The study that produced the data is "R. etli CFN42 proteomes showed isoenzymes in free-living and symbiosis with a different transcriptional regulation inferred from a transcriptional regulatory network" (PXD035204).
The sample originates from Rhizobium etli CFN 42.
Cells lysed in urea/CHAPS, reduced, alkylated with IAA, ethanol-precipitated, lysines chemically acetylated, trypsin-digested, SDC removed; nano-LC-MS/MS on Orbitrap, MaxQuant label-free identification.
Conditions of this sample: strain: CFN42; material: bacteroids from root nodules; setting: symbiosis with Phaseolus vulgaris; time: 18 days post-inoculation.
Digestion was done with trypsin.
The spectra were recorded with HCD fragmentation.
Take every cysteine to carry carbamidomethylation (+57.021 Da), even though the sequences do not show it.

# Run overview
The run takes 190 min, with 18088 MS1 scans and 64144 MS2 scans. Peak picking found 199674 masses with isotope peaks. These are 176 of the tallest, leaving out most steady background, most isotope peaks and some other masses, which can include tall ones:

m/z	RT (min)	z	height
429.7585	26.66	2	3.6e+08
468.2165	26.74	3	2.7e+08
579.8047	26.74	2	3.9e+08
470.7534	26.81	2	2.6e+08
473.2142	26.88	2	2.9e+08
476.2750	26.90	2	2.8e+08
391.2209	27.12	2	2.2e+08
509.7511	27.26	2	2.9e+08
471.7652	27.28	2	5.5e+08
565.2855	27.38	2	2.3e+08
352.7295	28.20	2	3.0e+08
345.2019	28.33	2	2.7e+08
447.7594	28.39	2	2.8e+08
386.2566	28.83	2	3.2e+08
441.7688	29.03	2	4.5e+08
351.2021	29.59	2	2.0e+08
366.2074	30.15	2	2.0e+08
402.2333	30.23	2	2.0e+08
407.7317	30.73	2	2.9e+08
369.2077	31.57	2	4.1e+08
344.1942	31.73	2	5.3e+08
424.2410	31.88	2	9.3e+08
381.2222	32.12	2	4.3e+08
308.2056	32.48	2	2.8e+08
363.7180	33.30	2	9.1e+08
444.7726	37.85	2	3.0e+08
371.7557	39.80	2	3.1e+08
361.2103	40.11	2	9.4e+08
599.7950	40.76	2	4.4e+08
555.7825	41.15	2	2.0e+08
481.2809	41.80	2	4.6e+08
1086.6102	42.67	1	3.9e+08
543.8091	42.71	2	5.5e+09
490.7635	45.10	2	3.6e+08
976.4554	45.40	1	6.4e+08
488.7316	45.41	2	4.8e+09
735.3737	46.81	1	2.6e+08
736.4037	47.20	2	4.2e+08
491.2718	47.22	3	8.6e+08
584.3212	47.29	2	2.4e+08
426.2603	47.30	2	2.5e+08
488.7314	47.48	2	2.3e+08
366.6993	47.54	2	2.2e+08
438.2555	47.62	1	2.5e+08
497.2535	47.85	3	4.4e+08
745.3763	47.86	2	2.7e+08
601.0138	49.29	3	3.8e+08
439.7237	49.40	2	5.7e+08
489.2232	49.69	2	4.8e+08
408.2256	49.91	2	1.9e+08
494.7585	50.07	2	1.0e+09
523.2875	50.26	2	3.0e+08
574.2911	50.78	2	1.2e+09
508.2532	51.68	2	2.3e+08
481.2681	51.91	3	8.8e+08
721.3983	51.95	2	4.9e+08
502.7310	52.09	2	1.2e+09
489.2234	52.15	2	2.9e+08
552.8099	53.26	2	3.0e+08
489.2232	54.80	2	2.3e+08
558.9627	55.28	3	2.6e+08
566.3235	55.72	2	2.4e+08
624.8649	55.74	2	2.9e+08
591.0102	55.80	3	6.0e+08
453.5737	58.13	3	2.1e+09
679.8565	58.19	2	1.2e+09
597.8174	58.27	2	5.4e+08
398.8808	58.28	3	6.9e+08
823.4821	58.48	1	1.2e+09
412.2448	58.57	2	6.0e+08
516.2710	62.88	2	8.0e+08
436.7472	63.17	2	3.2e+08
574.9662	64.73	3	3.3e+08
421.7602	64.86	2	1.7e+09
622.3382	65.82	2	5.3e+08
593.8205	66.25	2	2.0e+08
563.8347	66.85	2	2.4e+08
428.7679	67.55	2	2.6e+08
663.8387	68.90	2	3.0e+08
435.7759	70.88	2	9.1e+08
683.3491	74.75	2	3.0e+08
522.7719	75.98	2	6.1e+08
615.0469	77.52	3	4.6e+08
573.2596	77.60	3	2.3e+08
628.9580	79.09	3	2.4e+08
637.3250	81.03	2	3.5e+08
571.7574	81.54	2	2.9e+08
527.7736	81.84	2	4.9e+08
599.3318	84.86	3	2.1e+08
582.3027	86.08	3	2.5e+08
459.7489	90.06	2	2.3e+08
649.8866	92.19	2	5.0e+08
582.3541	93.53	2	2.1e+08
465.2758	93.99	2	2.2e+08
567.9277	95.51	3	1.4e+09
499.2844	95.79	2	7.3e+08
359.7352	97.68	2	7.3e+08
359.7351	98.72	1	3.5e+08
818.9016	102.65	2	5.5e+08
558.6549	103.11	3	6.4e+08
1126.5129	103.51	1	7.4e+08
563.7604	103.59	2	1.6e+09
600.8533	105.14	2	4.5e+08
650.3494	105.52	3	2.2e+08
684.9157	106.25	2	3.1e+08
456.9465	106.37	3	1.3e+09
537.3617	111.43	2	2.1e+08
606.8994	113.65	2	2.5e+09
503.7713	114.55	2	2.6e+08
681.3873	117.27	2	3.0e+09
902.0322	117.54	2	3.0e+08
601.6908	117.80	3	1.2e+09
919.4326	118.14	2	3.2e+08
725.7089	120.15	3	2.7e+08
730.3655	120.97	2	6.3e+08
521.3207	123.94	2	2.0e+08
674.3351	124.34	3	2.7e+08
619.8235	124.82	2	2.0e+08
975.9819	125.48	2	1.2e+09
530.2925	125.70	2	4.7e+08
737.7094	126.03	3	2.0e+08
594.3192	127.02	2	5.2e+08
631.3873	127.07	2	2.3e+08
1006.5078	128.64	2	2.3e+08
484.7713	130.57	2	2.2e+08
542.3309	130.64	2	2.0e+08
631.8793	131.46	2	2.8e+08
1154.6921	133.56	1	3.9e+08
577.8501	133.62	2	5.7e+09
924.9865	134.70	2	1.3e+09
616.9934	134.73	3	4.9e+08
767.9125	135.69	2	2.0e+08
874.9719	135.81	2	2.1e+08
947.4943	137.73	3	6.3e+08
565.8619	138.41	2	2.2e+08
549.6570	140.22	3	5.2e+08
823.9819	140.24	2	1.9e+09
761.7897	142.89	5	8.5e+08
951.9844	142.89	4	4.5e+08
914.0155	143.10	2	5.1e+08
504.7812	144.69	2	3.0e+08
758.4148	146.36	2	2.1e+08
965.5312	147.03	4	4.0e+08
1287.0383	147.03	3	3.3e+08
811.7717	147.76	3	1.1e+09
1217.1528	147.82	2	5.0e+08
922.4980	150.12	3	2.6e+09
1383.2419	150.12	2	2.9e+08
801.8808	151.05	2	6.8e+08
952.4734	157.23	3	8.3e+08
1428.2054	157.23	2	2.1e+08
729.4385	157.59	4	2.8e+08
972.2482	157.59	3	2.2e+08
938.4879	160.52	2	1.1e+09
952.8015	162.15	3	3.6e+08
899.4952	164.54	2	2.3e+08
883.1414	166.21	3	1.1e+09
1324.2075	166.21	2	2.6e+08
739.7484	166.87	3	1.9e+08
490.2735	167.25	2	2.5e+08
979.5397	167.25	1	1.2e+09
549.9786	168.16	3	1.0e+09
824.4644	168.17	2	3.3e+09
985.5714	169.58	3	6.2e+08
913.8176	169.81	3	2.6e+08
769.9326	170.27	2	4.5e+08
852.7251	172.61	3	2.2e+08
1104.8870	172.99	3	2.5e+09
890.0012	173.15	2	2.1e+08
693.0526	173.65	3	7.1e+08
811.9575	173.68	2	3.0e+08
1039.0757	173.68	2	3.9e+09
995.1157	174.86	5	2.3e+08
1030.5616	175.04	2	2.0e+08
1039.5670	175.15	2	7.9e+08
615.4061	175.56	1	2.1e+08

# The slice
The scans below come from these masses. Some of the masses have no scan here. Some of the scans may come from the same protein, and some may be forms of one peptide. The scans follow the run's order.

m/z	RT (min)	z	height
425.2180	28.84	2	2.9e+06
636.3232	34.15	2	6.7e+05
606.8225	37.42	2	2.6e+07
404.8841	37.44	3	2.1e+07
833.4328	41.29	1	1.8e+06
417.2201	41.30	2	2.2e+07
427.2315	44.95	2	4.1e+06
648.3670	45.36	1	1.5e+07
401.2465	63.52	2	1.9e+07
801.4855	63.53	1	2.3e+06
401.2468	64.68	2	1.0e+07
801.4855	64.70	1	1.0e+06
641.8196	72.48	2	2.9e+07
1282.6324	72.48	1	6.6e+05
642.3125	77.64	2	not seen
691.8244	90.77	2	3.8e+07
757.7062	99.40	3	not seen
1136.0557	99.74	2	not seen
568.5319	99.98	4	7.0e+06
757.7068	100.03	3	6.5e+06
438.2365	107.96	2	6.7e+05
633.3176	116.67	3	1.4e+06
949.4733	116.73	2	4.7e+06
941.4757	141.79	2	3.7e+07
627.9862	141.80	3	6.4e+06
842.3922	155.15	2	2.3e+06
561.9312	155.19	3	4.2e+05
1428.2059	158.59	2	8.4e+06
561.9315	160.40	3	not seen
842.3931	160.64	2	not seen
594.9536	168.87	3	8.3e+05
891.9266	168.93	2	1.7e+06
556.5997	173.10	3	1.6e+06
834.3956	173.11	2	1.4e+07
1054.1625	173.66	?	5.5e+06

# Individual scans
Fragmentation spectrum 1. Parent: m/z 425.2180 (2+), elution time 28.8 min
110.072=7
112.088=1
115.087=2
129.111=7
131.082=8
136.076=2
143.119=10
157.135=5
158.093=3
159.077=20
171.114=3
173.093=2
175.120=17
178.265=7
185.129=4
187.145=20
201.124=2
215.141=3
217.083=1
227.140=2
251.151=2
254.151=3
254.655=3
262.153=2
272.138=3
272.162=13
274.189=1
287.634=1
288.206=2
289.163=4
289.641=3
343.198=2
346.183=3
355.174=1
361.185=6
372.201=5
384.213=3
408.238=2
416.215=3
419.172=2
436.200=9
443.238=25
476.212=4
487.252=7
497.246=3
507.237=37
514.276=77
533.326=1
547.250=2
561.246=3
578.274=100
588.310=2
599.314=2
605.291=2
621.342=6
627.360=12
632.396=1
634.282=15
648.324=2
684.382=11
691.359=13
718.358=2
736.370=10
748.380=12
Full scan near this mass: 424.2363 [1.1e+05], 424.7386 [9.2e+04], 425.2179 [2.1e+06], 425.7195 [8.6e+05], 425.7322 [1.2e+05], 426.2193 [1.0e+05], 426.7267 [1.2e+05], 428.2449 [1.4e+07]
Ion assignments: {"y1": 175.120, "y2": 289.163, "y3": 436.200, "y4": 507.237, "y5": 578.274, "y5++": 289.641, "y6": 691.359, "y6++": 346.183, "y7": 748.380, "b2": 159.077, "b3": 272.162, "b4": 343.198, "y1-NH3": 158.093, "y2-NH3": 272.138, "y3-CH4SO": 372.201, "y3-NH3": 419.172, "y4-CH4SO": 443.238, "y5-CH4SO": 514.276, "y5-NH3": 561.246, "y6-CH4SO": 627.360, "y7-CH4SO": 684.382, "b3-H2O": 254.151, "a2": 131.082, "parent-H2O++": 416.215, "internal GI-CO": 143.119, "internal IA-CO": 157.135, "internal GI": 171.114, "internal IA": 185.129, "imm(R-NH3)": 112.088}
Peptide: TGIAAM[Oxidation]NR 0.99
From: Acetolactate synthase small subunit (ilvH, Q2K6H8)

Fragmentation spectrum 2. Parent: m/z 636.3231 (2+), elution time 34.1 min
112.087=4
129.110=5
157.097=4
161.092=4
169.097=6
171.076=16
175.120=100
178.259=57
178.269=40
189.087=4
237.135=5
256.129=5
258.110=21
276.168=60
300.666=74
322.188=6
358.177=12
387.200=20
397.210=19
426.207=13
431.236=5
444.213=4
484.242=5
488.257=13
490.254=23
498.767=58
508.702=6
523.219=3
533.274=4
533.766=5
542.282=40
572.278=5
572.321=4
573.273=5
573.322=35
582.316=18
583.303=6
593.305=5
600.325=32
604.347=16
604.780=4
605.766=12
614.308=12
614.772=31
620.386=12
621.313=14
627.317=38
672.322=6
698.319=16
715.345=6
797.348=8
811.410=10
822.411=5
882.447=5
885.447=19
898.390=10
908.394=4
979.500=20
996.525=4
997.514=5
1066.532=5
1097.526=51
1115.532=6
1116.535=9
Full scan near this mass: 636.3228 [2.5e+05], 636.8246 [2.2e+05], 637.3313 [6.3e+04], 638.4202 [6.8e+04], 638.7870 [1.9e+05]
Ion assignments: {"y1": 175.120, "y3": 387.200, "y5": 600.325, "y6": 715.345, "y6++": 358.177, "y9": 996.525, "y9++": 498.767, "y10++": 542.282, "b2": 189.087, "b5": 444.213, "b7": 672.322, "b9": 885.447, "b11": 1097.526, "y5-H2O": 582.316, "y5-NH3": 583.303, "y6-NH3": 698.319, "y7-NH3": 811.410, "y8-NH3": 882.447, "y9-NH3": 979.500, "y9-NH3++": 490.254, "y10-NH3": 1066.532, "y10-H2O++": 533.274, "y10-NH3++": 533.766, "b2-H2O": 171.076, "b3-H2O": 258.110, "a2": 161.092, "parent-H2O++": 627.317, "internal PA": 169.097, "internal SPA": 256.129, "internal PAID": 397.210, "imm(R-NH3)": 112.087}
Peptide: STSPAIDGRPDR 0.99
From: DNA translocase FtsK (ftsK2, Q2K369)

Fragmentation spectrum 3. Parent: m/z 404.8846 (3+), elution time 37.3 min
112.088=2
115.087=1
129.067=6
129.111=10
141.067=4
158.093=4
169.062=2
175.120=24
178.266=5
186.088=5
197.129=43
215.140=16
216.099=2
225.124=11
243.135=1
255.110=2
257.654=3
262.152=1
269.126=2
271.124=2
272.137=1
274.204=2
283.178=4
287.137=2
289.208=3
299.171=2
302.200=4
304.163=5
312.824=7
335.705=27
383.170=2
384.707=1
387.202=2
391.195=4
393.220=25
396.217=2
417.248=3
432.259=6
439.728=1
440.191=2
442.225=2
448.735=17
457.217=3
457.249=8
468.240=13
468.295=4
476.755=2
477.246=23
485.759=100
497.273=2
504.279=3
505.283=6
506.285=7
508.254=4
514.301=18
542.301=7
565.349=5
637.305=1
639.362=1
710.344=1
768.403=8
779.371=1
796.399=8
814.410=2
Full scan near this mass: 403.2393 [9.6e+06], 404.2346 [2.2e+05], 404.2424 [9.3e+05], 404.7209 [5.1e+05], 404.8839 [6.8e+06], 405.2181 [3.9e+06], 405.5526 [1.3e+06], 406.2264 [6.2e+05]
Ion assignments: {"y1": 175.120, "y2": 304.163, "y3": 417.248, "y4": 514.301, "y4++": 257.654, "y5++": 335.705, "y6++": 393.220, "y7++": 457.249, "y8++": 485.759, "y9++": 542.301, "b2": 243.135, "b7": 796.399, "y1-NH3": 158.093, "y2-NH3": 287.137, "y4-NH3": 497.273, "y6-NH3": 768.403, "y6-NH3++": 384.707, "y7-NH3++": 448.735, "y8-H2O++": 476.755, "y8-NH3++": 477.246, "b2-H2O": 225.124, "b7-NH3": 779.371, "a2": 215.140, "internal GQ": 186.088, "internal DR": 272.137, "internal LGQ": 299.171, "internal GQDR": 457.217, "imm(R-NH3)": 112.088}
Peptide: ELGQDRPIER 0.99
From: Acetolactate synthase small subunit (ilvH, Q2K6H8)

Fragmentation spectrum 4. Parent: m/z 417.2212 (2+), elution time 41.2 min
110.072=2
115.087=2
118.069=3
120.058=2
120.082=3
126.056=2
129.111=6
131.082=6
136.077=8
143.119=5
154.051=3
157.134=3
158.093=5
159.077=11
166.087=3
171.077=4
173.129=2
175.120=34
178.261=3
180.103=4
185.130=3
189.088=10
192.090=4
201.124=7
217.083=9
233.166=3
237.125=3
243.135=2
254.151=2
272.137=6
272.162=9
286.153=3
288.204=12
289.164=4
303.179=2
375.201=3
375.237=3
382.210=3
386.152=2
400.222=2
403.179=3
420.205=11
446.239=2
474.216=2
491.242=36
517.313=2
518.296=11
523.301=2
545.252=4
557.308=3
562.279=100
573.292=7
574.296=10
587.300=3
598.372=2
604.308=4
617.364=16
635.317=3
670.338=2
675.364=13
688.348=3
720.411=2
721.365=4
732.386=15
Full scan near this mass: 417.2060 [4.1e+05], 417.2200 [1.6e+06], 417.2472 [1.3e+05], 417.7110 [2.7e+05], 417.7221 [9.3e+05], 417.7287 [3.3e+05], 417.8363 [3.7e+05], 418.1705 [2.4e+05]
Compared with scan 1, this peptide measures about 15.99 Da lighter. Recurring here: scan 1's b2, b3, y1 and y2. Shifted by that mass: scan 1's y3 to 420.205, y4 to 491.242, y5 to 562.279, y6 to 675.364, y7 to 732.386.
Ion assignments: {"y1": 175.120, "y2": 289.164, "y3": 420.205, "y4": 491.242, "y5": 562.279, "y6": 675.364, "y7": 732.386, "b2": 159.077, "b3": 272.162, "y1-NH3": 158.093, "y2-NH3": 272.137, "y3-NH3": 403.179, "y4-NH3": 474.216, "y5-NH3": 545.252, "b3-H2O": 254.151, "a2": 131.082, "internal IA-CO": 157.134, "internal IA": 185.130}
Peptide: TGIAAMNR 0.99
From: Acetolactate synthase small subunit (ilvH, Q2K6H8)

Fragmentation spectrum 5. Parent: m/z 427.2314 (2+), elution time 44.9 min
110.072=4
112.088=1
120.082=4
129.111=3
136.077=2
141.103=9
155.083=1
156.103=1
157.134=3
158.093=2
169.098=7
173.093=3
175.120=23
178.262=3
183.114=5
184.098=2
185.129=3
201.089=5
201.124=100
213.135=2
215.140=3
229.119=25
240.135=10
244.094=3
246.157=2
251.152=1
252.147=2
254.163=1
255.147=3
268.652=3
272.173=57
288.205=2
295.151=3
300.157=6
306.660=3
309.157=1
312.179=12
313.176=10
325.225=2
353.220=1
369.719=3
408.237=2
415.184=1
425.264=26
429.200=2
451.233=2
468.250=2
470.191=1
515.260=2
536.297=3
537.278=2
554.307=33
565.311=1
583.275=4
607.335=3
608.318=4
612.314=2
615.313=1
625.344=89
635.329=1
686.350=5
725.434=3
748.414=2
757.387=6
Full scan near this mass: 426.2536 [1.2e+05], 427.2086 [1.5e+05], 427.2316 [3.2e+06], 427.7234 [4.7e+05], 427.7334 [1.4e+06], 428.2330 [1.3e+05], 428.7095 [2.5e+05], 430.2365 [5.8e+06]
Ion assignments: {"y1": 175.120, "y2": 312.179, "y3": 425.264, "y4": 554.307, "y5": 625.344, "y5++": 313.176, "y6++": 369.719, "b2": 229.119, "b3": 300.157, "b4": 429.200, "y1-NH3": 158.093, "y2-NH3": 295.151, "y3-NH3": 408.237, "y4-H2O": 536.297, "y4-NH3": 537.278, "y4-H2O++": 268.652, "y5-H2O": 607.335, "y5-NH3": 608.318, "a2": 201.124, "internal LA-CO": 157.134, "internal AE-CO": 173.093, "internal LA": 185.129, "internal AE": 201.089, "internal LH": 251.152, "internal AELH": 451.233, "imm(H)": 110.072, "imm(R-NH3)": 112.088}
Peptide: DLAELHR 0.90
From: Isoprenyl transferase (uppS, Q2K8Y3)

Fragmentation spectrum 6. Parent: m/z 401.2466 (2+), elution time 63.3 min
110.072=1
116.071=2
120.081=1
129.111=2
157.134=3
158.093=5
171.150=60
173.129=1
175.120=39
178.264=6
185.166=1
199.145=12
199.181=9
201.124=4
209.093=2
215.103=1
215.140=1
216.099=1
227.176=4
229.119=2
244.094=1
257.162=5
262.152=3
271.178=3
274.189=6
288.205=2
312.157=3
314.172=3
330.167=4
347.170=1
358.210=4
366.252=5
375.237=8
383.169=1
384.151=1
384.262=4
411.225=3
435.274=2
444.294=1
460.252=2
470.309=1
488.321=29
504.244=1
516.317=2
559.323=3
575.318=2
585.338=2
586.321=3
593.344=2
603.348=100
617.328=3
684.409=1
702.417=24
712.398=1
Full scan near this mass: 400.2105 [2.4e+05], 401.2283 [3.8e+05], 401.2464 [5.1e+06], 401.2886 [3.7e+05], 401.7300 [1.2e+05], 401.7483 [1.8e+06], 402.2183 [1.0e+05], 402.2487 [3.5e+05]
Ion assignments: {"y1": 175.120, "y2": 274.189, "y3": 375.237, "y4": 488.321, "y5": 603.348, "y6": 702.417, "b2": 199.145, "b3": 314.172, "y1-NH3": 158.093, "y2-NH3": 257.162, "y3-NH3": 358.210, "y4-H2O": 470.309, "y5-H2O": 585.338, "y5-NH3": 586.321, "y6-H2O": 684.409, "a2": 171.150, "internal TV-CO": 173.129, "internal TV": 201.124, "internal VD": 215.103, "internal LT": 215.140, "internal DL": 229.119, "internal DLT-H2O": 312.157, "internal DLT": 330.167}
Peptide: VVDLTVR 0.95
From: Acetolactate synthase small subunit (ilvH, Q2K6H8)

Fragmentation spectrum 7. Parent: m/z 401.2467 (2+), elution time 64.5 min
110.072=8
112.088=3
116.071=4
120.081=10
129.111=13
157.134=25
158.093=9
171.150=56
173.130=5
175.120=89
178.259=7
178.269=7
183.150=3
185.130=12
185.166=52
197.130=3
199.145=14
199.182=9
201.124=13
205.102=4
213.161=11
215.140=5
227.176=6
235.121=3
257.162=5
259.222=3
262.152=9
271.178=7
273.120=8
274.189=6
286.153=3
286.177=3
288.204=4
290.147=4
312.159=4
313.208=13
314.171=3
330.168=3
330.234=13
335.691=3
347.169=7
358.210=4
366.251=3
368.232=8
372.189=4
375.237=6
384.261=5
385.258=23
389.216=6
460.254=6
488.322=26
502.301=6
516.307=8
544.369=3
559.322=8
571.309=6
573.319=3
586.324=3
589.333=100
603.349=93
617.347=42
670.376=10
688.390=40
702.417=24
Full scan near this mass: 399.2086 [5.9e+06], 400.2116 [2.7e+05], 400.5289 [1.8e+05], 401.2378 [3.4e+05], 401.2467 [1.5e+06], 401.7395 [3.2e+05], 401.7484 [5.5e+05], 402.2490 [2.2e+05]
The same precursor as scan 6. The peaks in common include scan 6's b2, b3, y1, y2, y3, y4, y5 and y6.
Ion assignments: {"y1": 175.120, "y2": 274.189, "y3": 375.237, "y4": 488.322, "y5": 603.349, "y6": 702.417, "b2": 199.145, "b3": 314.171, "y1-NH3": 158.093, "y2-NH3": 257.162, "y3-NH3": 358.210, "y5-NH3": 586.324, "a2": 171.150, "a3": 286.177, "internal DLT-H2O": 312.159, "internal DLT": 330.168, "imm(R-NH3)": 112.088}
Peptide: VVDLTVR 0.95
From: Acetolactate synthase small subunit (ilvH, Q2K6H8)

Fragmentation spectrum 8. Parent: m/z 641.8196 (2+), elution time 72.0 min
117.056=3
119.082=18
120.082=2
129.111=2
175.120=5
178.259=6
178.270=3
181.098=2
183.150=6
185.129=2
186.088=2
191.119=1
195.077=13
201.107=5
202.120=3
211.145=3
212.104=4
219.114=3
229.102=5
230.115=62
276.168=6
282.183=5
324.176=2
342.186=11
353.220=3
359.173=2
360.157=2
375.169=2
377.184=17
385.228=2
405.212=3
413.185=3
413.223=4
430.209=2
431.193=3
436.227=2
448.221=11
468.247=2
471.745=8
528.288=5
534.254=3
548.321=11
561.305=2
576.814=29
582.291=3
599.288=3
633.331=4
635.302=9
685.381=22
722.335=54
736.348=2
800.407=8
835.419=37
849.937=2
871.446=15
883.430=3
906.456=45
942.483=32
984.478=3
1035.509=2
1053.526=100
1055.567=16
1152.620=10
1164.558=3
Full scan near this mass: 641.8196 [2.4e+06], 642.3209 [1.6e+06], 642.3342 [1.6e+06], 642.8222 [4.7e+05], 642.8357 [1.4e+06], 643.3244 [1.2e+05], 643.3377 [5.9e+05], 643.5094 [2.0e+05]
Ion assignments: {"y1": 175.120, "y2": 276.168, "y3": 405.212, "y4": 534.254, "y5": 635.302, "y6": 722.335, "y7": 835.419, "y8": 906.456, "y9": 1053.526, "b2": 230.115, "b3": 377.184, "b4": 448.221, "b5": 561.305, "y9-H2O": 1035.509, "y10-NH3": 1164.558, "y10-H2O++": 582.291, "b2-H2O": 212.104, "b3-H2O": 359.173, "b3-NH3": 360.157, "b4-H2O": 430.209, "b4-NH3": 431.193, "a2": 202.120, "internal AI": 185.129, "internal FA-CO": 191.119, "internal FA": 219.114, "imm(F)": 120.082}
Peptide: TQFAISTEETR 0.99
From: Beta sliding clamp (dnaN, Q2KDE6)
Probable second peptide in the scan: MPIAADHPLYR, charge 2, m/z 642.33; its peaks: b2 229.102, b3 342.186, b4 413.223, y4 548.321, b6 599.288, y5 685.381, b7 736.348, y6 800.407, y7 871.446, y8 942.483, y9 1055.567, y10 1152.620

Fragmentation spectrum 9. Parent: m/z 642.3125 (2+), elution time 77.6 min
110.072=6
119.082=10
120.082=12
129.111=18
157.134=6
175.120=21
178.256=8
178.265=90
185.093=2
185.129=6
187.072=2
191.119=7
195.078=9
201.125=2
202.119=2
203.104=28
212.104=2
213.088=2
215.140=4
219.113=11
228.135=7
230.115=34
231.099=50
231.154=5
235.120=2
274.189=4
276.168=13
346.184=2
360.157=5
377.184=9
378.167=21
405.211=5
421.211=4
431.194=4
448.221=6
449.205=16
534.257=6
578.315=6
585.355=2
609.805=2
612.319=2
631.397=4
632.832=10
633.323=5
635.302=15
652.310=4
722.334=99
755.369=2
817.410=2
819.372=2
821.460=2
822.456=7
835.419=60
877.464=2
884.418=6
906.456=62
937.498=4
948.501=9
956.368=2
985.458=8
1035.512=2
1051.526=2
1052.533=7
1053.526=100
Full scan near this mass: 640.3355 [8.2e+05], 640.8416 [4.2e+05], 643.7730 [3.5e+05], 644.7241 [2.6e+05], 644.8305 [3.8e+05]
Against scan 8, the neutral mass is about 0.99 Da heavier. The peaks in common include scan 8's y2, y3, y4, y5, y6, y7, y8 and y9. Shifted by that mass: that scan's b2 to 231.099, b3 to 378.167, b4 to 449.205.
Ion assignments: {"y1": 175.120, "y2": 276.168, "y3": 405.211, "y4": 534.257, "y5": 635.302, "y6": 722.334, "y7": 835.419, "y8": 906.456, "y9": 1053.526, "b2": 231.099, "b3": 378.167, "b4": 449.205, "y7-H2O": 817.410, "y9-H2O": 1035.512, "b2-H2O": 213.088, "b3-H2O": 360.157, "b4-H2O": 431.194, "a2": 203.104, "a4": 421.211, "internal AI-CO": 157.134, "internal AI": 185.129, "internal FA-CO": 191.119, "internal IS": 201.125, "internal FA": 219.113, "imm(F)": 120.082}
Peptide: TQ[Deamidated]FAISTEETR 0.98
From: Beta sliding clamp (dnaN, Q2KDE6)

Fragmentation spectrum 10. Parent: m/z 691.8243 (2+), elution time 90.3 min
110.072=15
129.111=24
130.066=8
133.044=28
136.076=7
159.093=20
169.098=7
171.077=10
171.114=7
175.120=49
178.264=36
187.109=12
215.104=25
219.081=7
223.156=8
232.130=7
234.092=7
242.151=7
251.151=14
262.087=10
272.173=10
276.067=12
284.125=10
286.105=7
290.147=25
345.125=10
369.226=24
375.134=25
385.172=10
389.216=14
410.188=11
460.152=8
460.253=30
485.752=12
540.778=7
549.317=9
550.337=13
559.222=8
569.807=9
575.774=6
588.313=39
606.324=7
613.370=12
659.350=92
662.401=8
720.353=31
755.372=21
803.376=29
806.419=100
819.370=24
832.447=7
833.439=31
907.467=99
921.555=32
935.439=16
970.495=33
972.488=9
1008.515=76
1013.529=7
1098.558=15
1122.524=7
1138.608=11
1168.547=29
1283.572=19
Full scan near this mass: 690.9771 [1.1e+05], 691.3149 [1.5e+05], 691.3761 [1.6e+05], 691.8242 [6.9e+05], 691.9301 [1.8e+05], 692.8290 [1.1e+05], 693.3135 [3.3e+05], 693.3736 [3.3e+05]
Ion assignments: {"y1": 175.120, "y2": 290.147, "y3": 389.216, "y4": 460.253, "y5": 588.313, "y6": 659.350, "y7": 806.419, "y8": 907.467, "y9": 1008.515, "y10": 1168.547, "y11": 1283.572, "b2": 215.104, "b3": 375.134, "y10-H2O++": 575.774, "b5-H2O": 559.222, "a2": 187.109, "internal AV": 171.114, "internal CT-CO": 234.092, "internal CT": 262.087, "internal DC": 276.067, "imm(C(cam))": 133.044}
Peptide: VDCTTFAQAVDR 0.99
From: Beta sliding clamp (dnaN, Q2KDE6)

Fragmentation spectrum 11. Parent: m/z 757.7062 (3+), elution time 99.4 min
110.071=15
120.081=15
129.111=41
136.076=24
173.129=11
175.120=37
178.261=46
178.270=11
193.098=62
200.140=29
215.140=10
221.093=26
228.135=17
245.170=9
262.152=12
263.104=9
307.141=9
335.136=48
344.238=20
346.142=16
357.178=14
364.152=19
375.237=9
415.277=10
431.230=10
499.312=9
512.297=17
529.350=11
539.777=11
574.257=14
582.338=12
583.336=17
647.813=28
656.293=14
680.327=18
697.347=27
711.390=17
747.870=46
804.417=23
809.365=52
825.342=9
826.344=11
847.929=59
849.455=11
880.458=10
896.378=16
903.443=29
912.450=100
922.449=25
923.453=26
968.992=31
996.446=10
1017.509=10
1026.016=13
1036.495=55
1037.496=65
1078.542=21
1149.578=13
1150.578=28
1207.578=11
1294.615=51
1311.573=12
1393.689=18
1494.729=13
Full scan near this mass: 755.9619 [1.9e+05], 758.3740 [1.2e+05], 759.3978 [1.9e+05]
Ion assignments: {"y1": 175.120, "y2": 262.152, "y3": 375.237, "y4": 512.297, "y5": 583.336, "y6": 711.390, "y9": 1078.542, "y9++": 539.777, "y10": 1207.578, "y11++": 647.813, "y12": 1393.689, "y12++": 697.347, "y13": 1494.729, "y13++": 747.870, "y14++": 804.417, "y15++": 847.929, "y16++": 912.450, "y17++": 968.992, "y18++": 1026.016, "b2": 221.093, "b3": 335.136, "b12": 1294.615, "y16-H2O++": 903.443, "y18-NH3++": 1017.509, "a2": 193.098, "a3": 307.141, "internal NI-CO": 200.140, "internal LT": 215.140, "internal NI": 228.135, "internal NIE": 357.178, "imm(H)": 110.071, "imm(Y)": 136.076}
Peptide: GYNIESLTVSETEHQAHLSR 0.99
From: Acetolactate synthase small subunit (ilvH, Q2K6H8)

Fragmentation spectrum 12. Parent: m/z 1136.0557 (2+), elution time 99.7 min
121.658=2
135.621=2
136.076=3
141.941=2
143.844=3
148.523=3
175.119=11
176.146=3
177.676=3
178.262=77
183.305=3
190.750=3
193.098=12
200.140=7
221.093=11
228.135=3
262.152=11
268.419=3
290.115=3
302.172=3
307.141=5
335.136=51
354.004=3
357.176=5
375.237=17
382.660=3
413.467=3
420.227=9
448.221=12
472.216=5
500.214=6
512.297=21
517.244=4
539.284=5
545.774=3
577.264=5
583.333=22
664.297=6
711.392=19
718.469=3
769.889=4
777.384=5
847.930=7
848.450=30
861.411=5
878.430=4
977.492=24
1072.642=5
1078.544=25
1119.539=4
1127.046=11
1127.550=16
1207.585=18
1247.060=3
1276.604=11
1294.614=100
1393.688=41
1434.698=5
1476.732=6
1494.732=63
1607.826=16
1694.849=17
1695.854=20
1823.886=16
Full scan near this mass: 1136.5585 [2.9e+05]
Same neutral mass as scan 11, at another charge and at about the same time. The peaks in common include that scan's y4, y5, y6, y9, y10, y12, y13 and y15++.
Ion assignments: {"y1": 175.119, "y2": 262.152, "y3": 375.237, "y4": 512.297, "y5": 583.333, "y6": 711.392, "y7": 848.450, "y9": 1078.544, "y10": 1207.585, "y12": 1393.688, "y13": 1494.732, "y14": 1607.826, "y15": 1694.849, "y15++": 847.930, "y16": 1823.886, "b2": 221.093, "b3": 335.136, "b4": 448.221, "b5": 577.264, "b6": 664.297, "b7": 777.384, "b8": 878.430, "b9": 977.492, "b12": 1294.614, "y13-H2O": 1476.732, "b8-NH3": 861.411, "b12-H2O": 1276.604, "a2": 193.098, "a3": 307.141, "a4": 420.227, "parent-H2O++": 1127.046, "parent-NH3++": 1127.550, "internal NI-CO": 200.140, "internal NI": 228.135, "internal SLT": 302.172, "internal NIE": 357.176, "imm(Y)": 136.076, "y15 13C": 1695.854}
Peptide: GYNIESLTVSETEHQAHLSR 0.99
From: Acetolactate synthase small subunit (ilvH, Q2K6H8)

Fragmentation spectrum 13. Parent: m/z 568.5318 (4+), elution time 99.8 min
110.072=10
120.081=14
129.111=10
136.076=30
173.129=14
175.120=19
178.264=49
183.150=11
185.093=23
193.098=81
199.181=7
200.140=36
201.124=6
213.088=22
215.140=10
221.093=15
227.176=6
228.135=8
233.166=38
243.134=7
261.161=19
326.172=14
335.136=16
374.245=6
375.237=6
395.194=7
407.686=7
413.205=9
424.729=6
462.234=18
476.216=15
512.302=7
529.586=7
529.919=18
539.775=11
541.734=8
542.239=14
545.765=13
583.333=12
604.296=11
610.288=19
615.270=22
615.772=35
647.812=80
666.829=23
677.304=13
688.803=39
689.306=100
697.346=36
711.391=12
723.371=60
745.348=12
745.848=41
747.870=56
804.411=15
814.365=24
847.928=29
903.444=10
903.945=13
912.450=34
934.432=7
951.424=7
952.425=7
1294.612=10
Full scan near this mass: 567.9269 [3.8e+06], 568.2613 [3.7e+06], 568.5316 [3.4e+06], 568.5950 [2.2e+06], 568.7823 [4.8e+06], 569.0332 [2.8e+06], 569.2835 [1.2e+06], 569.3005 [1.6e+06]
The same neutral mass as scan 12, in a different charge state and at about the same time. Shared peaks include that scan's b2, b3, b12, y1, y3, y5, y6 and y15++.
Ion assignments: {"y1": 175.120, "y3": 375.237, "y5": 583.333, "y6": 711.391, "y7++": 424.729, "y9++": 539.775, "y10++": 604.296, "y11++": 647.812, "y12++": 697.346, "y13++": 747.870, "y14++": 804.411, "y15++": 847.928, "y16++": 912.450, "b2": 221.093, "b3": 335.136, "b12": 1294.612, "y16-H2O++": 903.444, "y16-NH3++": 903.945, "a2": 193.098, "imm(H)": 110.072, "imm(Y)": 136.076}
Peptide: GYNIESLTVSETEHQAHLSR 0.99
From: Acetolactate synthase small subunit (ilvH, Q2K6H8)
Probable second peptide in the scan: DPIFFMHHCNIDR, charge 3, m/z 567.93; its peaks: b2 213.088, b3 326.172, y5 677.304, y6 814.365, y7 951.424

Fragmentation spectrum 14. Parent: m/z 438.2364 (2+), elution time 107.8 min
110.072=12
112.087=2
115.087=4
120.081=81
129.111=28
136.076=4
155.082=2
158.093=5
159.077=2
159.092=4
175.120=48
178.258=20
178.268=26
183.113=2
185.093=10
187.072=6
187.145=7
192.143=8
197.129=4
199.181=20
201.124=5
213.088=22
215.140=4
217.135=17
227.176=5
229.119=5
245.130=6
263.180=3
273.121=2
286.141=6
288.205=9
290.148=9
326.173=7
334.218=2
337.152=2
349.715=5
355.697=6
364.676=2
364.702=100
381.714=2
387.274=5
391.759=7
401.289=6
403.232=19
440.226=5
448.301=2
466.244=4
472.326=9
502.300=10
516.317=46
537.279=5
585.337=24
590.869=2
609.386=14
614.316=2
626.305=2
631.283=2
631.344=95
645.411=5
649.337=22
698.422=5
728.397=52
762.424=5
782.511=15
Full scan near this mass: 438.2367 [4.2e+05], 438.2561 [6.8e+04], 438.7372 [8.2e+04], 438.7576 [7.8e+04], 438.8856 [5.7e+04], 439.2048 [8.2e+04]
Ion assignments: {"y1": 175.120, "y2": 290.148, "y3": 403.232, "y4": 516.317, "y5": 631.344, "y6": 728.397, "y6++": 364.702, "b2": 245.130, "y1-NH3": 158.093, "y2-NH3": 273.121, "y5-NH3": 614.316, "y6-H2O++": 355.697, "a2": 217.135, "internal PD-CO": 185.093, "internal LI-CO": 199.181, "internal DL-CO": 201.124, "internal PD": 213.088, "internal LI": 227.176, "internal DL": 229.119, "internal PDL": 326.173, "imm(R-NH3)": 112.087, "imm(F)": 120.081}
Peptide: FPDLIDR 0.99
From: Probable transcriptional regulator protein, TetR family (RHE_PF00287, Q2JZ09)

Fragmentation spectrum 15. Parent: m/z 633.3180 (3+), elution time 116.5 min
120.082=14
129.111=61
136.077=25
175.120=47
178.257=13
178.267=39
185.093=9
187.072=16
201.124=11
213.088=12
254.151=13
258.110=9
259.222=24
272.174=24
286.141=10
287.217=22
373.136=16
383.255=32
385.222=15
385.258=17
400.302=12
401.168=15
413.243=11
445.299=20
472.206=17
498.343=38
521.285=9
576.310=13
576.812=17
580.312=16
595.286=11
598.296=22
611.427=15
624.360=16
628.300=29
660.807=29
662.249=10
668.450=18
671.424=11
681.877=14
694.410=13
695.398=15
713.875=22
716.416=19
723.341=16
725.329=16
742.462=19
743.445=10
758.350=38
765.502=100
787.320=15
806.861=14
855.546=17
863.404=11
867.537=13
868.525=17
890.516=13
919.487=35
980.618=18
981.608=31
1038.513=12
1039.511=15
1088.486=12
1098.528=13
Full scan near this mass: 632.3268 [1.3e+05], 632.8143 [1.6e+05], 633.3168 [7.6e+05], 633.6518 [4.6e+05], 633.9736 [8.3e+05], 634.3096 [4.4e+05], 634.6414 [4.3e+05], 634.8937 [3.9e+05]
Ion assignments: {"y1": 175.120, "y2": 272.174, "y3": 385.258, "y4": 498.343, "y5": 611.427, "y6": 668.450, "y7": 765.502, "y7++": 383.255, "y14++": 713.875, "b2": 187.072, "b3": 286.141, "b4": 401.168, "b5": 472.206, "y14-CH4SO++": 681.877}
Peptide: ADVDAPSGSEGM[Oxidation]PGIIIPR 0.99
From: Beta sliding clamp (dnaN, Q2KDE6)

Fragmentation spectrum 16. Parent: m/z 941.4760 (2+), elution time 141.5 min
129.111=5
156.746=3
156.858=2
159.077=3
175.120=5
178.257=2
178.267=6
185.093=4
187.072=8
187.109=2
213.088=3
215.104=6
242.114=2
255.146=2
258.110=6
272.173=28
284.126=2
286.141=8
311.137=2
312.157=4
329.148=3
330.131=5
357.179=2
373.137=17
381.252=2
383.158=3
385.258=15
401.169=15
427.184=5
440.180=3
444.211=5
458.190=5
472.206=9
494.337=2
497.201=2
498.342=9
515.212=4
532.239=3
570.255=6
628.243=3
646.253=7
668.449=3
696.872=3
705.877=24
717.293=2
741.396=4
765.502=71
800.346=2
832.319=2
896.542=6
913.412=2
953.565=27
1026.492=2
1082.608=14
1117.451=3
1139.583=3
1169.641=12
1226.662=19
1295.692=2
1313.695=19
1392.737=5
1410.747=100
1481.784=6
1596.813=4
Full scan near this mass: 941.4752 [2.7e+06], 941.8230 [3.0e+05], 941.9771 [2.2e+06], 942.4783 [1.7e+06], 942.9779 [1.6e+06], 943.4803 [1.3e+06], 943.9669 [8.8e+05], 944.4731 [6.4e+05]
Relative to scan 15, this peptide measures about 15.99 Da lighter. The peaks in common include scan 15's b4, b5, y1, y2, y3, y4, y6 and y7. Shifted by that mass, divided by the ion's charge: that scan's y14++ to 705.877.
Ion assignments: {"y1": 175.120, "y2": 272.173, "y3": 385.258, "y4": 498.342, "y6": 668.449, "y7": 765.502, "y8": 896.542, "y9": 953.565, "y10": 1082.608, "y11": 1169.641, "y12": 1226.662, "y13": 1313.695, "y14": 1410.747, "y14++": 705.877, "y15": 1481.784, "y15++": 741.396, "y16": 1596.813, "b2": 187.072, "b3": 286.141, "b4": 401.169, "b5": 472.206, "b9": 800.346, "b12": 1117.451, "y2-NH3": 255.146, "y13-H2O": 1295.692, "y14-H2O": 1392.737, "y14-H2O++": 696.872, "b4-H2O": 383.158, "a2": 159.077, "a5": 444.211, "internal PS": 185.093, "internal DV-CO": 187.109, "internal DV": 215.104, "internal PSG": 242.114, "internal DAP": 284.126, "internal PSGS": 329.148, "internal DVD": 330.131, "internal PGII": 381.252, "internal PSGSE": 458.190, "internal PGIII": 494.337, "internal PSGSEG": 515.212}
Peptide: ADVDAPSGSEGMPGIIIPR 0.99
From: Beta sliding clamp (dnaN, Q2KDE6)

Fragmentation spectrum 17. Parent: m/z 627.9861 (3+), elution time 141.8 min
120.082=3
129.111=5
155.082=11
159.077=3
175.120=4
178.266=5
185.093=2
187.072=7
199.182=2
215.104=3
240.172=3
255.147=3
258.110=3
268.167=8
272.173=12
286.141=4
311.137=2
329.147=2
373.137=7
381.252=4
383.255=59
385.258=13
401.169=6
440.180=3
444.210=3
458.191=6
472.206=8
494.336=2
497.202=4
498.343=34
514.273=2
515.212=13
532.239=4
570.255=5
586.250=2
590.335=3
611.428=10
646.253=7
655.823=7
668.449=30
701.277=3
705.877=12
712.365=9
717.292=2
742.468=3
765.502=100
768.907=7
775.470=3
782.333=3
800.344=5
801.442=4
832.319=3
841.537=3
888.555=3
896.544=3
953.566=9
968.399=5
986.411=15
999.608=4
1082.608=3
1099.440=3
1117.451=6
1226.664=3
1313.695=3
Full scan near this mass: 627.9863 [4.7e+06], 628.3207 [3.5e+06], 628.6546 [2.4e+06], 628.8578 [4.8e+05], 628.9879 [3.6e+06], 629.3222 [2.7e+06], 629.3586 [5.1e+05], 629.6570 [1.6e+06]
The same neutral mass as scan 16, at another charge and at about the same time. The peaks in common include scan 16's y6, y7, y8, y9, y10, y12, y13 and y14++.
Ion assignments: {"y1": 175.120, "y2": 272.173, "y3": 385.258, "y4": 498.343, "y5": 611.428, "y6": 668.449, "y7": 765.502, "y7++": 383.255, "y8": 896.544, "y9": 953.566, "y10": 1082.608, "y12": 1226.664, "y13": 1313.695, "y14++": 705.877, "b2": 187.072, "b3": 286.141, "b4": 401.169, "b5": 472.206, "b9": 800.344, "b11": 986.411, "b12": 1117.451, "y2-NH3": 255.147, "b9-H2O": 782.333, "b11-H2O": 968.399, "b12-H2O": 1099.440, "a2": 159.077, "a5": 444.210, "internal PG": 155.082, "internal PS": 185.093, "internal DV": 215.104, "internal PGI": 268.167, "internal PSGS": 329.147, "internal PGII": 381.252, "internal PSGSE": 458.191, "internal PGIII": 494.336, "internal PSGSEG": 515.212}
Peptide: ADVDAPSGSEGMPGIIIPR 0.99
From: Beta sliding clamp (dnaN, Q2KDE6)

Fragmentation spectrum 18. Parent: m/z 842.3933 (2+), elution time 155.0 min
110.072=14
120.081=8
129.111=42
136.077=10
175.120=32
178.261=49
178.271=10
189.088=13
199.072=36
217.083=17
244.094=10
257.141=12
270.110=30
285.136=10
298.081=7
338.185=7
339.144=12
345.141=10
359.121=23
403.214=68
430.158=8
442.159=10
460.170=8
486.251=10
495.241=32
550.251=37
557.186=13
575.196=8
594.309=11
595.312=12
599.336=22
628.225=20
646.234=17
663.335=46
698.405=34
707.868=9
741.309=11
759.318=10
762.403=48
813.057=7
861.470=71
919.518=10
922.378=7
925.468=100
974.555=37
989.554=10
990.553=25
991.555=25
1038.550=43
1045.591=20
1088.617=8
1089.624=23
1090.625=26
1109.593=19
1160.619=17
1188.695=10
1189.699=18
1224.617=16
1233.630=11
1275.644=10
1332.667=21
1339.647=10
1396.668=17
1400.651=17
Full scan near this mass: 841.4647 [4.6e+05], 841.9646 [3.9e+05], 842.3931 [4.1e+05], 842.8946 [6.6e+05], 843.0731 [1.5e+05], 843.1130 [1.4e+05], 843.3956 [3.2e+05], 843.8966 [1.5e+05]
Ion assignments: {"y1": 175.120, "y3": 403.214, "y4": 550.251, "y5": 663.335, "y6": 762.403, "y7": 925.468, "y8": 1038.550, "y9": 1109.593, "y10": 1224.617, "y11": 1339.647, "y12": 1396.668, "b2": 217.083, "b4": 345.141, "b5": 460.170, "b6": 575.196, "b7": 646.234, "b8": 759.318, "b9": 922.378, "y4-CH4SO": 486.251, "y5-CH4SO": 599.336, "y6-CH4SO": 698.405, "y7-CH4SO": 861.470, "y8-CH4SO": 974.555, "y9-CH4SO": 1045.591, "y10-CH4SO": 1160.619, "y11-CH4SO": 1275.644, "y12-CH4SO": 1332.667, "b2-H2O": 199.072, "b3-H2O": 270.110, "b5-H2O": 442.159, "b6-H2O": 557.186, "b7-H2O": 628.225, "b8-H2O": 741.309, "a2": 189.088, "internal AGD": 244.094, "internal AGDD": 359.121, "imm(Y)": 136.077}
Peptide: DTAGDDALYVLM[Oxidation]PMR 0.98
From: Beta sliding clamp (dnaN, Q2KDE6)

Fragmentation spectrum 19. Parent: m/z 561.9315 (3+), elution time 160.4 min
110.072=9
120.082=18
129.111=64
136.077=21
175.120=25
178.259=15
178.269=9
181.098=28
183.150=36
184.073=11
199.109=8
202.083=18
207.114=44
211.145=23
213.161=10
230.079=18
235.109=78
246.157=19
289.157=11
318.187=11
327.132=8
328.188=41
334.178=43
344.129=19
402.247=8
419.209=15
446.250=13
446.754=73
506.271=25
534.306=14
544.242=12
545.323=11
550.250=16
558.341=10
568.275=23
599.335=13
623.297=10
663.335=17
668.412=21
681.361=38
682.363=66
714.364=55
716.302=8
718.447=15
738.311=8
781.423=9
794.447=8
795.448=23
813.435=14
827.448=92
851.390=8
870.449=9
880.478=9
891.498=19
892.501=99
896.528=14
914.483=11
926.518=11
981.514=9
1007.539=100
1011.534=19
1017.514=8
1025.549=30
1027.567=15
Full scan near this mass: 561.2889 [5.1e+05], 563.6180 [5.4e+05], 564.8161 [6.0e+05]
Same neutral mass as scan 18, in a different charge state, but 5 min later. A modification may sit on another residue here, which would move the fragments between the two sites. Shared peaks include that scan's y1, y4 and y5.
Ion assignments: {"y1": 175.120, "y3": 419.209, "y4": 550.250, "y5": 663.335, "y5-CH4SO": 599.335, "b4-H2O": 327.132, "imm(Y)": 136.077}
Peptide: DTAGDDALYVLMPM[Oxidation]R 0.85
From: Beta sliding clamp (dnaN, Q2KDE6)

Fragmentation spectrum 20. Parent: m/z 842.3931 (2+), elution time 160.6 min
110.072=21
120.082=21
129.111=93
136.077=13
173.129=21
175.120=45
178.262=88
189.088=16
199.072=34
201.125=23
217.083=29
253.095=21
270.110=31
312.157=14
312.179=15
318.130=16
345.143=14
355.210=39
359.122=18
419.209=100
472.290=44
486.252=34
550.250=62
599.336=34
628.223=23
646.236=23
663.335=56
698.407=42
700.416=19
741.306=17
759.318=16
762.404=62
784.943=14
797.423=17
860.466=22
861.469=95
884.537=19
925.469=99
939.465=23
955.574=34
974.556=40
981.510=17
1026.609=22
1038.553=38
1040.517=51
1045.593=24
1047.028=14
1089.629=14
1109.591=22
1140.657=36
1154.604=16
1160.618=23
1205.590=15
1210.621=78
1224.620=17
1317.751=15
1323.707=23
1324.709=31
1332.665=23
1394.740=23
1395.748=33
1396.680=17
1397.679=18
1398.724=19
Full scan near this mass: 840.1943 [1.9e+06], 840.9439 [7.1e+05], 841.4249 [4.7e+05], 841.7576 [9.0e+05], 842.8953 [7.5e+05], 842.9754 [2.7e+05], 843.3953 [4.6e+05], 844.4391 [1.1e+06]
The same precursor as scan 18, but 6 min later. A modification may sit on another residue here, which would move the fragments between the two sites. The peaks in common include that scan's y4, y5, y6, y7, y8, y9, y10 and y12.
Ion assignments: {"y1": 175.120, "y3": 419.209, "y4": 550.250, "y5": 663.335, "y6": 762.404, "y7": 925.469, "y8": 1038.553, "y9": 1109.591, "y10": 1224.620, "y12": 1396.680, "b2": 217.083, "b4": 345.143, "b7": 646.236, "b8": 759.318, "y3-CH4SO": 355.210, "y4-CH4SO": 486.252, "y5-CH4SO": 599.336, "y6-CH4SO": 698.407, "y7-CH4SO": 861.469, "y8-CH4SO": 974.556, "y9-CH4SO": 1045.593, "y10-CH4SO": 1160.618, "y12-CH4SO": 1332.665, "b2-H2O": 199.072, "b3-H2O": 270.110, "b7-H2O": 628.223, "b8-H2O": 741.306, "a2": 189.088, "internal AGDD": 359.122, "imm(Y)": 136.077, "y12 13C": 1397.679}
Peptide: DTAGDDALYVLMPM[Oxidation]R 0.98
From: Beta sliding clamp (dnaN, Q2KDE6)
Probable second peptide in the scan: APFNLNAAAIAAGAAAIR, charge 2, m/z 841.97; its peaks: y8 700.416, y10 884.537, y11 955.574, y12 1026.609, y13 1140.657, b15 1324.709, b16 1395.748

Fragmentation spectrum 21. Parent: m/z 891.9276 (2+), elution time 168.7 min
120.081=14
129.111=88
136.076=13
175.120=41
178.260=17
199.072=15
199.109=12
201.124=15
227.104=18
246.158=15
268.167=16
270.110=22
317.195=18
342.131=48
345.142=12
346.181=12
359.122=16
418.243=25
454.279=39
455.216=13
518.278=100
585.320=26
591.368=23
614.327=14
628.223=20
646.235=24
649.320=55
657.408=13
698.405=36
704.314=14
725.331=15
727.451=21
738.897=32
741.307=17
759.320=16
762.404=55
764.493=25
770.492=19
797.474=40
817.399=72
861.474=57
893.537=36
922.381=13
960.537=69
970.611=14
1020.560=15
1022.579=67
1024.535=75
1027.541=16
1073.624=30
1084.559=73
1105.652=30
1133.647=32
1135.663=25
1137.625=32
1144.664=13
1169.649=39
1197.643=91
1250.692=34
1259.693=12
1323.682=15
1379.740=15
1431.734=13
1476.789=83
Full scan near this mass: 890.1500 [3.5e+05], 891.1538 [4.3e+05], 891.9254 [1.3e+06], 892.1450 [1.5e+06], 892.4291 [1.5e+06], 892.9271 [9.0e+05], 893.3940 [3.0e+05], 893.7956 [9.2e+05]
Compared with scan 19, this peptide measures about 99.07 Da heavier. Shifted by that mass: that scan's y3 to 518.278 (y4 here), y4 to 649.320 (y5 here), y5 to 762.404 (y6 here).
Ion assignments: {"y4": 518.278, "y5": 649.320, "y6": 762.404, "y7": 861.474, "y8": 1024.535, "y9": 1137.625, "y11": 1323.682, "b4": 345.142, "b7": 646.235, "b8": 759.320, "b9": 922.381, "y4-CH4SO": 454.279, "y5-CH4SO": 585.320, "y6-CH4SO": 698.405, "y7-CH4SO": 797.474, "y8-CH4SO": 960.537, "y9-CH4SO": 1073.624, "y10-CH4SO": 1144.664, "y11-CH4SO": 1259.693, "y13-CH4SO": 1431.734, "b2-H2O": 199.072, "b3-H2O": 270.110, "b7-H2O": 628.223, "b8-H2O": 741.307, "internal AGDD": 359.122, "imm(Y)": 136.076}
Peptide: DTAGDDALYVLMPM[Oxidation]RV 0.99
From: Beta sliding clamp (dnaN, Q2KDE6)

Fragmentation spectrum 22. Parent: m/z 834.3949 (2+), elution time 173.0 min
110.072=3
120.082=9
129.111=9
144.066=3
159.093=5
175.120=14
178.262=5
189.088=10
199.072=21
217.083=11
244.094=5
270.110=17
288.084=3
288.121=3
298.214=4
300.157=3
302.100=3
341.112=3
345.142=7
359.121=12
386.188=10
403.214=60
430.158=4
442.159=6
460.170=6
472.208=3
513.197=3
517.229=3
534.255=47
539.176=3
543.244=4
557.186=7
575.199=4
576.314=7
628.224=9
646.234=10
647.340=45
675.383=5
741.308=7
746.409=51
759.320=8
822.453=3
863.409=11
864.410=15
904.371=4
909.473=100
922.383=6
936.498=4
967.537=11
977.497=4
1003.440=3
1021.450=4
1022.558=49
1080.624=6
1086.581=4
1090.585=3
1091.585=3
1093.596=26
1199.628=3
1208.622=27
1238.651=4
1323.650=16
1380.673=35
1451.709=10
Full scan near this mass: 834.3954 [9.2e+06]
Compared with scan 20, the neutral mass is about 16.00 Da lighter. Shared peaks include scan 20's b2, b4, b7, b8 and y1. Moved by the same mass: that scan's y3 to 403.214, y4 to 534.255, y5 to 647.340, y6 to 746.409, y7 to 909.473.
Ion assignments: {"y1": 175.120, "y3": 403.214, "y4": 534.255, "y5": 647.340, "y6": 746.409, "y7": 909.473, "y8": 1022.558, "y9": 1093.596, "y10": 1208.622, "y11": 1323.650, "y12": 1380.673, "y13": 1451.709, "b2": 217.083, "b3": 288.121, "b4": 345.142, "b5": 460.170, "b6": 575.199, "b7": 646.234, "b8": 759.320, "b9": 922.383, "b10": 1021.450, "y3-NH3": 386.188, "y4-NH3": 517.229, "b2-H2O": 199.072, "b3-H2O": 270.110, "b5-H2O": 442.159, "b6-H2O": 557.186, "b7-H2O": 628.224, "b8-H2O": 741.308, "b9-H2O": 904.371, "b10-H2O": 1003.440, "a2": 189.088, "internal AGD": 244.094, "internal GDD": 288.084, "internal DAL": 300.157, "internal DDA": 302.100, "internal AGDD": 359.121}
Peptide: DTAGDDALYVLMPMR 0.99
From: Beta sliding clamp (dnaN, Q2KDE6)

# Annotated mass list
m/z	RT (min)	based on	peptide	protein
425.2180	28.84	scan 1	TGIAAM[Oxidation]NR	ilvH
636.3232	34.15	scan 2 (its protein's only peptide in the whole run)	STSPAIDGRPDR	ftsK2 (rests on one peptide)
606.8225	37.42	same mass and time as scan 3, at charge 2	ELGQDRPIER	ilvH
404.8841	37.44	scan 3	ELGQDRPIER	ilvH
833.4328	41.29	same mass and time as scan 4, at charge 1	TGIAAMNR	ilvH
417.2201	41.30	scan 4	TGIAAMNR	ilvH
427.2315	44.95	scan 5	DLAELHR	uppS
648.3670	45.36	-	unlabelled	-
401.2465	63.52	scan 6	VVDLTVR	ilvH
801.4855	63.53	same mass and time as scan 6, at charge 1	VVDLTVR	ilvH
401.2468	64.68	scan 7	VVDLTVR	ilvH
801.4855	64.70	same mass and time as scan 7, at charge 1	VVDLTVR	ilvH
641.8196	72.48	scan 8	TQFAISTEETR	dnaN
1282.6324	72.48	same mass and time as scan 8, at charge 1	TQFAISTEETR	dnaN
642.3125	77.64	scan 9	TQ[Deamidated]FAISTEETR	dnaN
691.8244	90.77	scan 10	VDCTTFAQAVDR	dnaN
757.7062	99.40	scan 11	GYNIESLTVSETEHQAHLSR	ilvH
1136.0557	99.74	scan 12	GYNIESLTVSETEHQAHLSR	ilvH
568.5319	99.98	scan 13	GYNIESLTVSETEHQAHLSR	ilvH
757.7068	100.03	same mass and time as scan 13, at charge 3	GYNIESLTVSETEHQAHLSR	ilvH
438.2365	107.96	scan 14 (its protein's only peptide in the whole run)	FPDLIDR	Probable transcriptional regulator protein, TetR family (Q2JZ09) (rests on one peptide)
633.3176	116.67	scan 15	ADVDAPSGSEGM[Oxidation]PGIIIPR	dnaN
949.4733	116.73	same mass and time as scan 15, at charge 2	ADVDAPSGSEGM[Oxidation]PGIIIPR	dnaN
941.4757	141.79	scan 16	ADVDAPSGSEGMPGIIIPR	dnaN
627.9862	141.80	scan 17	ADVDAPSGSEGMPGIIIPR	dnaN
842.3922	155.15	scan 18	DTAGDDALYVLM[Oxidation]PMR	dnaN
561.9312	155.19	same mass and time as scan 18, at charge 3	DTAGDDALYVLM[Oxidation]PMR	dnaN
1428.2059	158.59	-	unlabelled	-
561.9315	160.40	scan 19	DTAGDDALYVLMPM[Oxidation]R	dnaN
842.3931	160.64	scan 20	DTAGDDALYVLMPM[Oxidation]R	dnaN
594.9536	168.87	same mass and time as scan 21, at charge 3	DTAGDDALYVLMPM[Oxidation]RV	dnaN
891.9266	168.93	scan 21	DTAGDDALYVLMPM[Oxidation]RV	dnaN
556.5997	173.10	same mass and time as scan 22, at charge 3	DTAGDDALYVLMPMR	dnaN
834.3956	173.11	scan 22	DTAGDDALYVLMPMR	dnaN
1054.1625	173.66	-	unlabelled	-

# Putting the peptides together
- Scans 1, 3, 4, 6, 7, 11, 12 and 13: 4 peptides of Acetolactate synthase small subunit (ilvH, Q2K6H8). These scans cover residues 48-67, 95-101, 104-113 and 178-185 of its 190 residues.
- Scans 8, 9, 10, 15, 16, 17, 18, 19, 20, 21 and 22: 5 peptides of Beta sliding clamp (dnaN, Q2KDE6). These scans cover residues 143-153, 185-203, 264-275 and 357-372 of its 372 residues.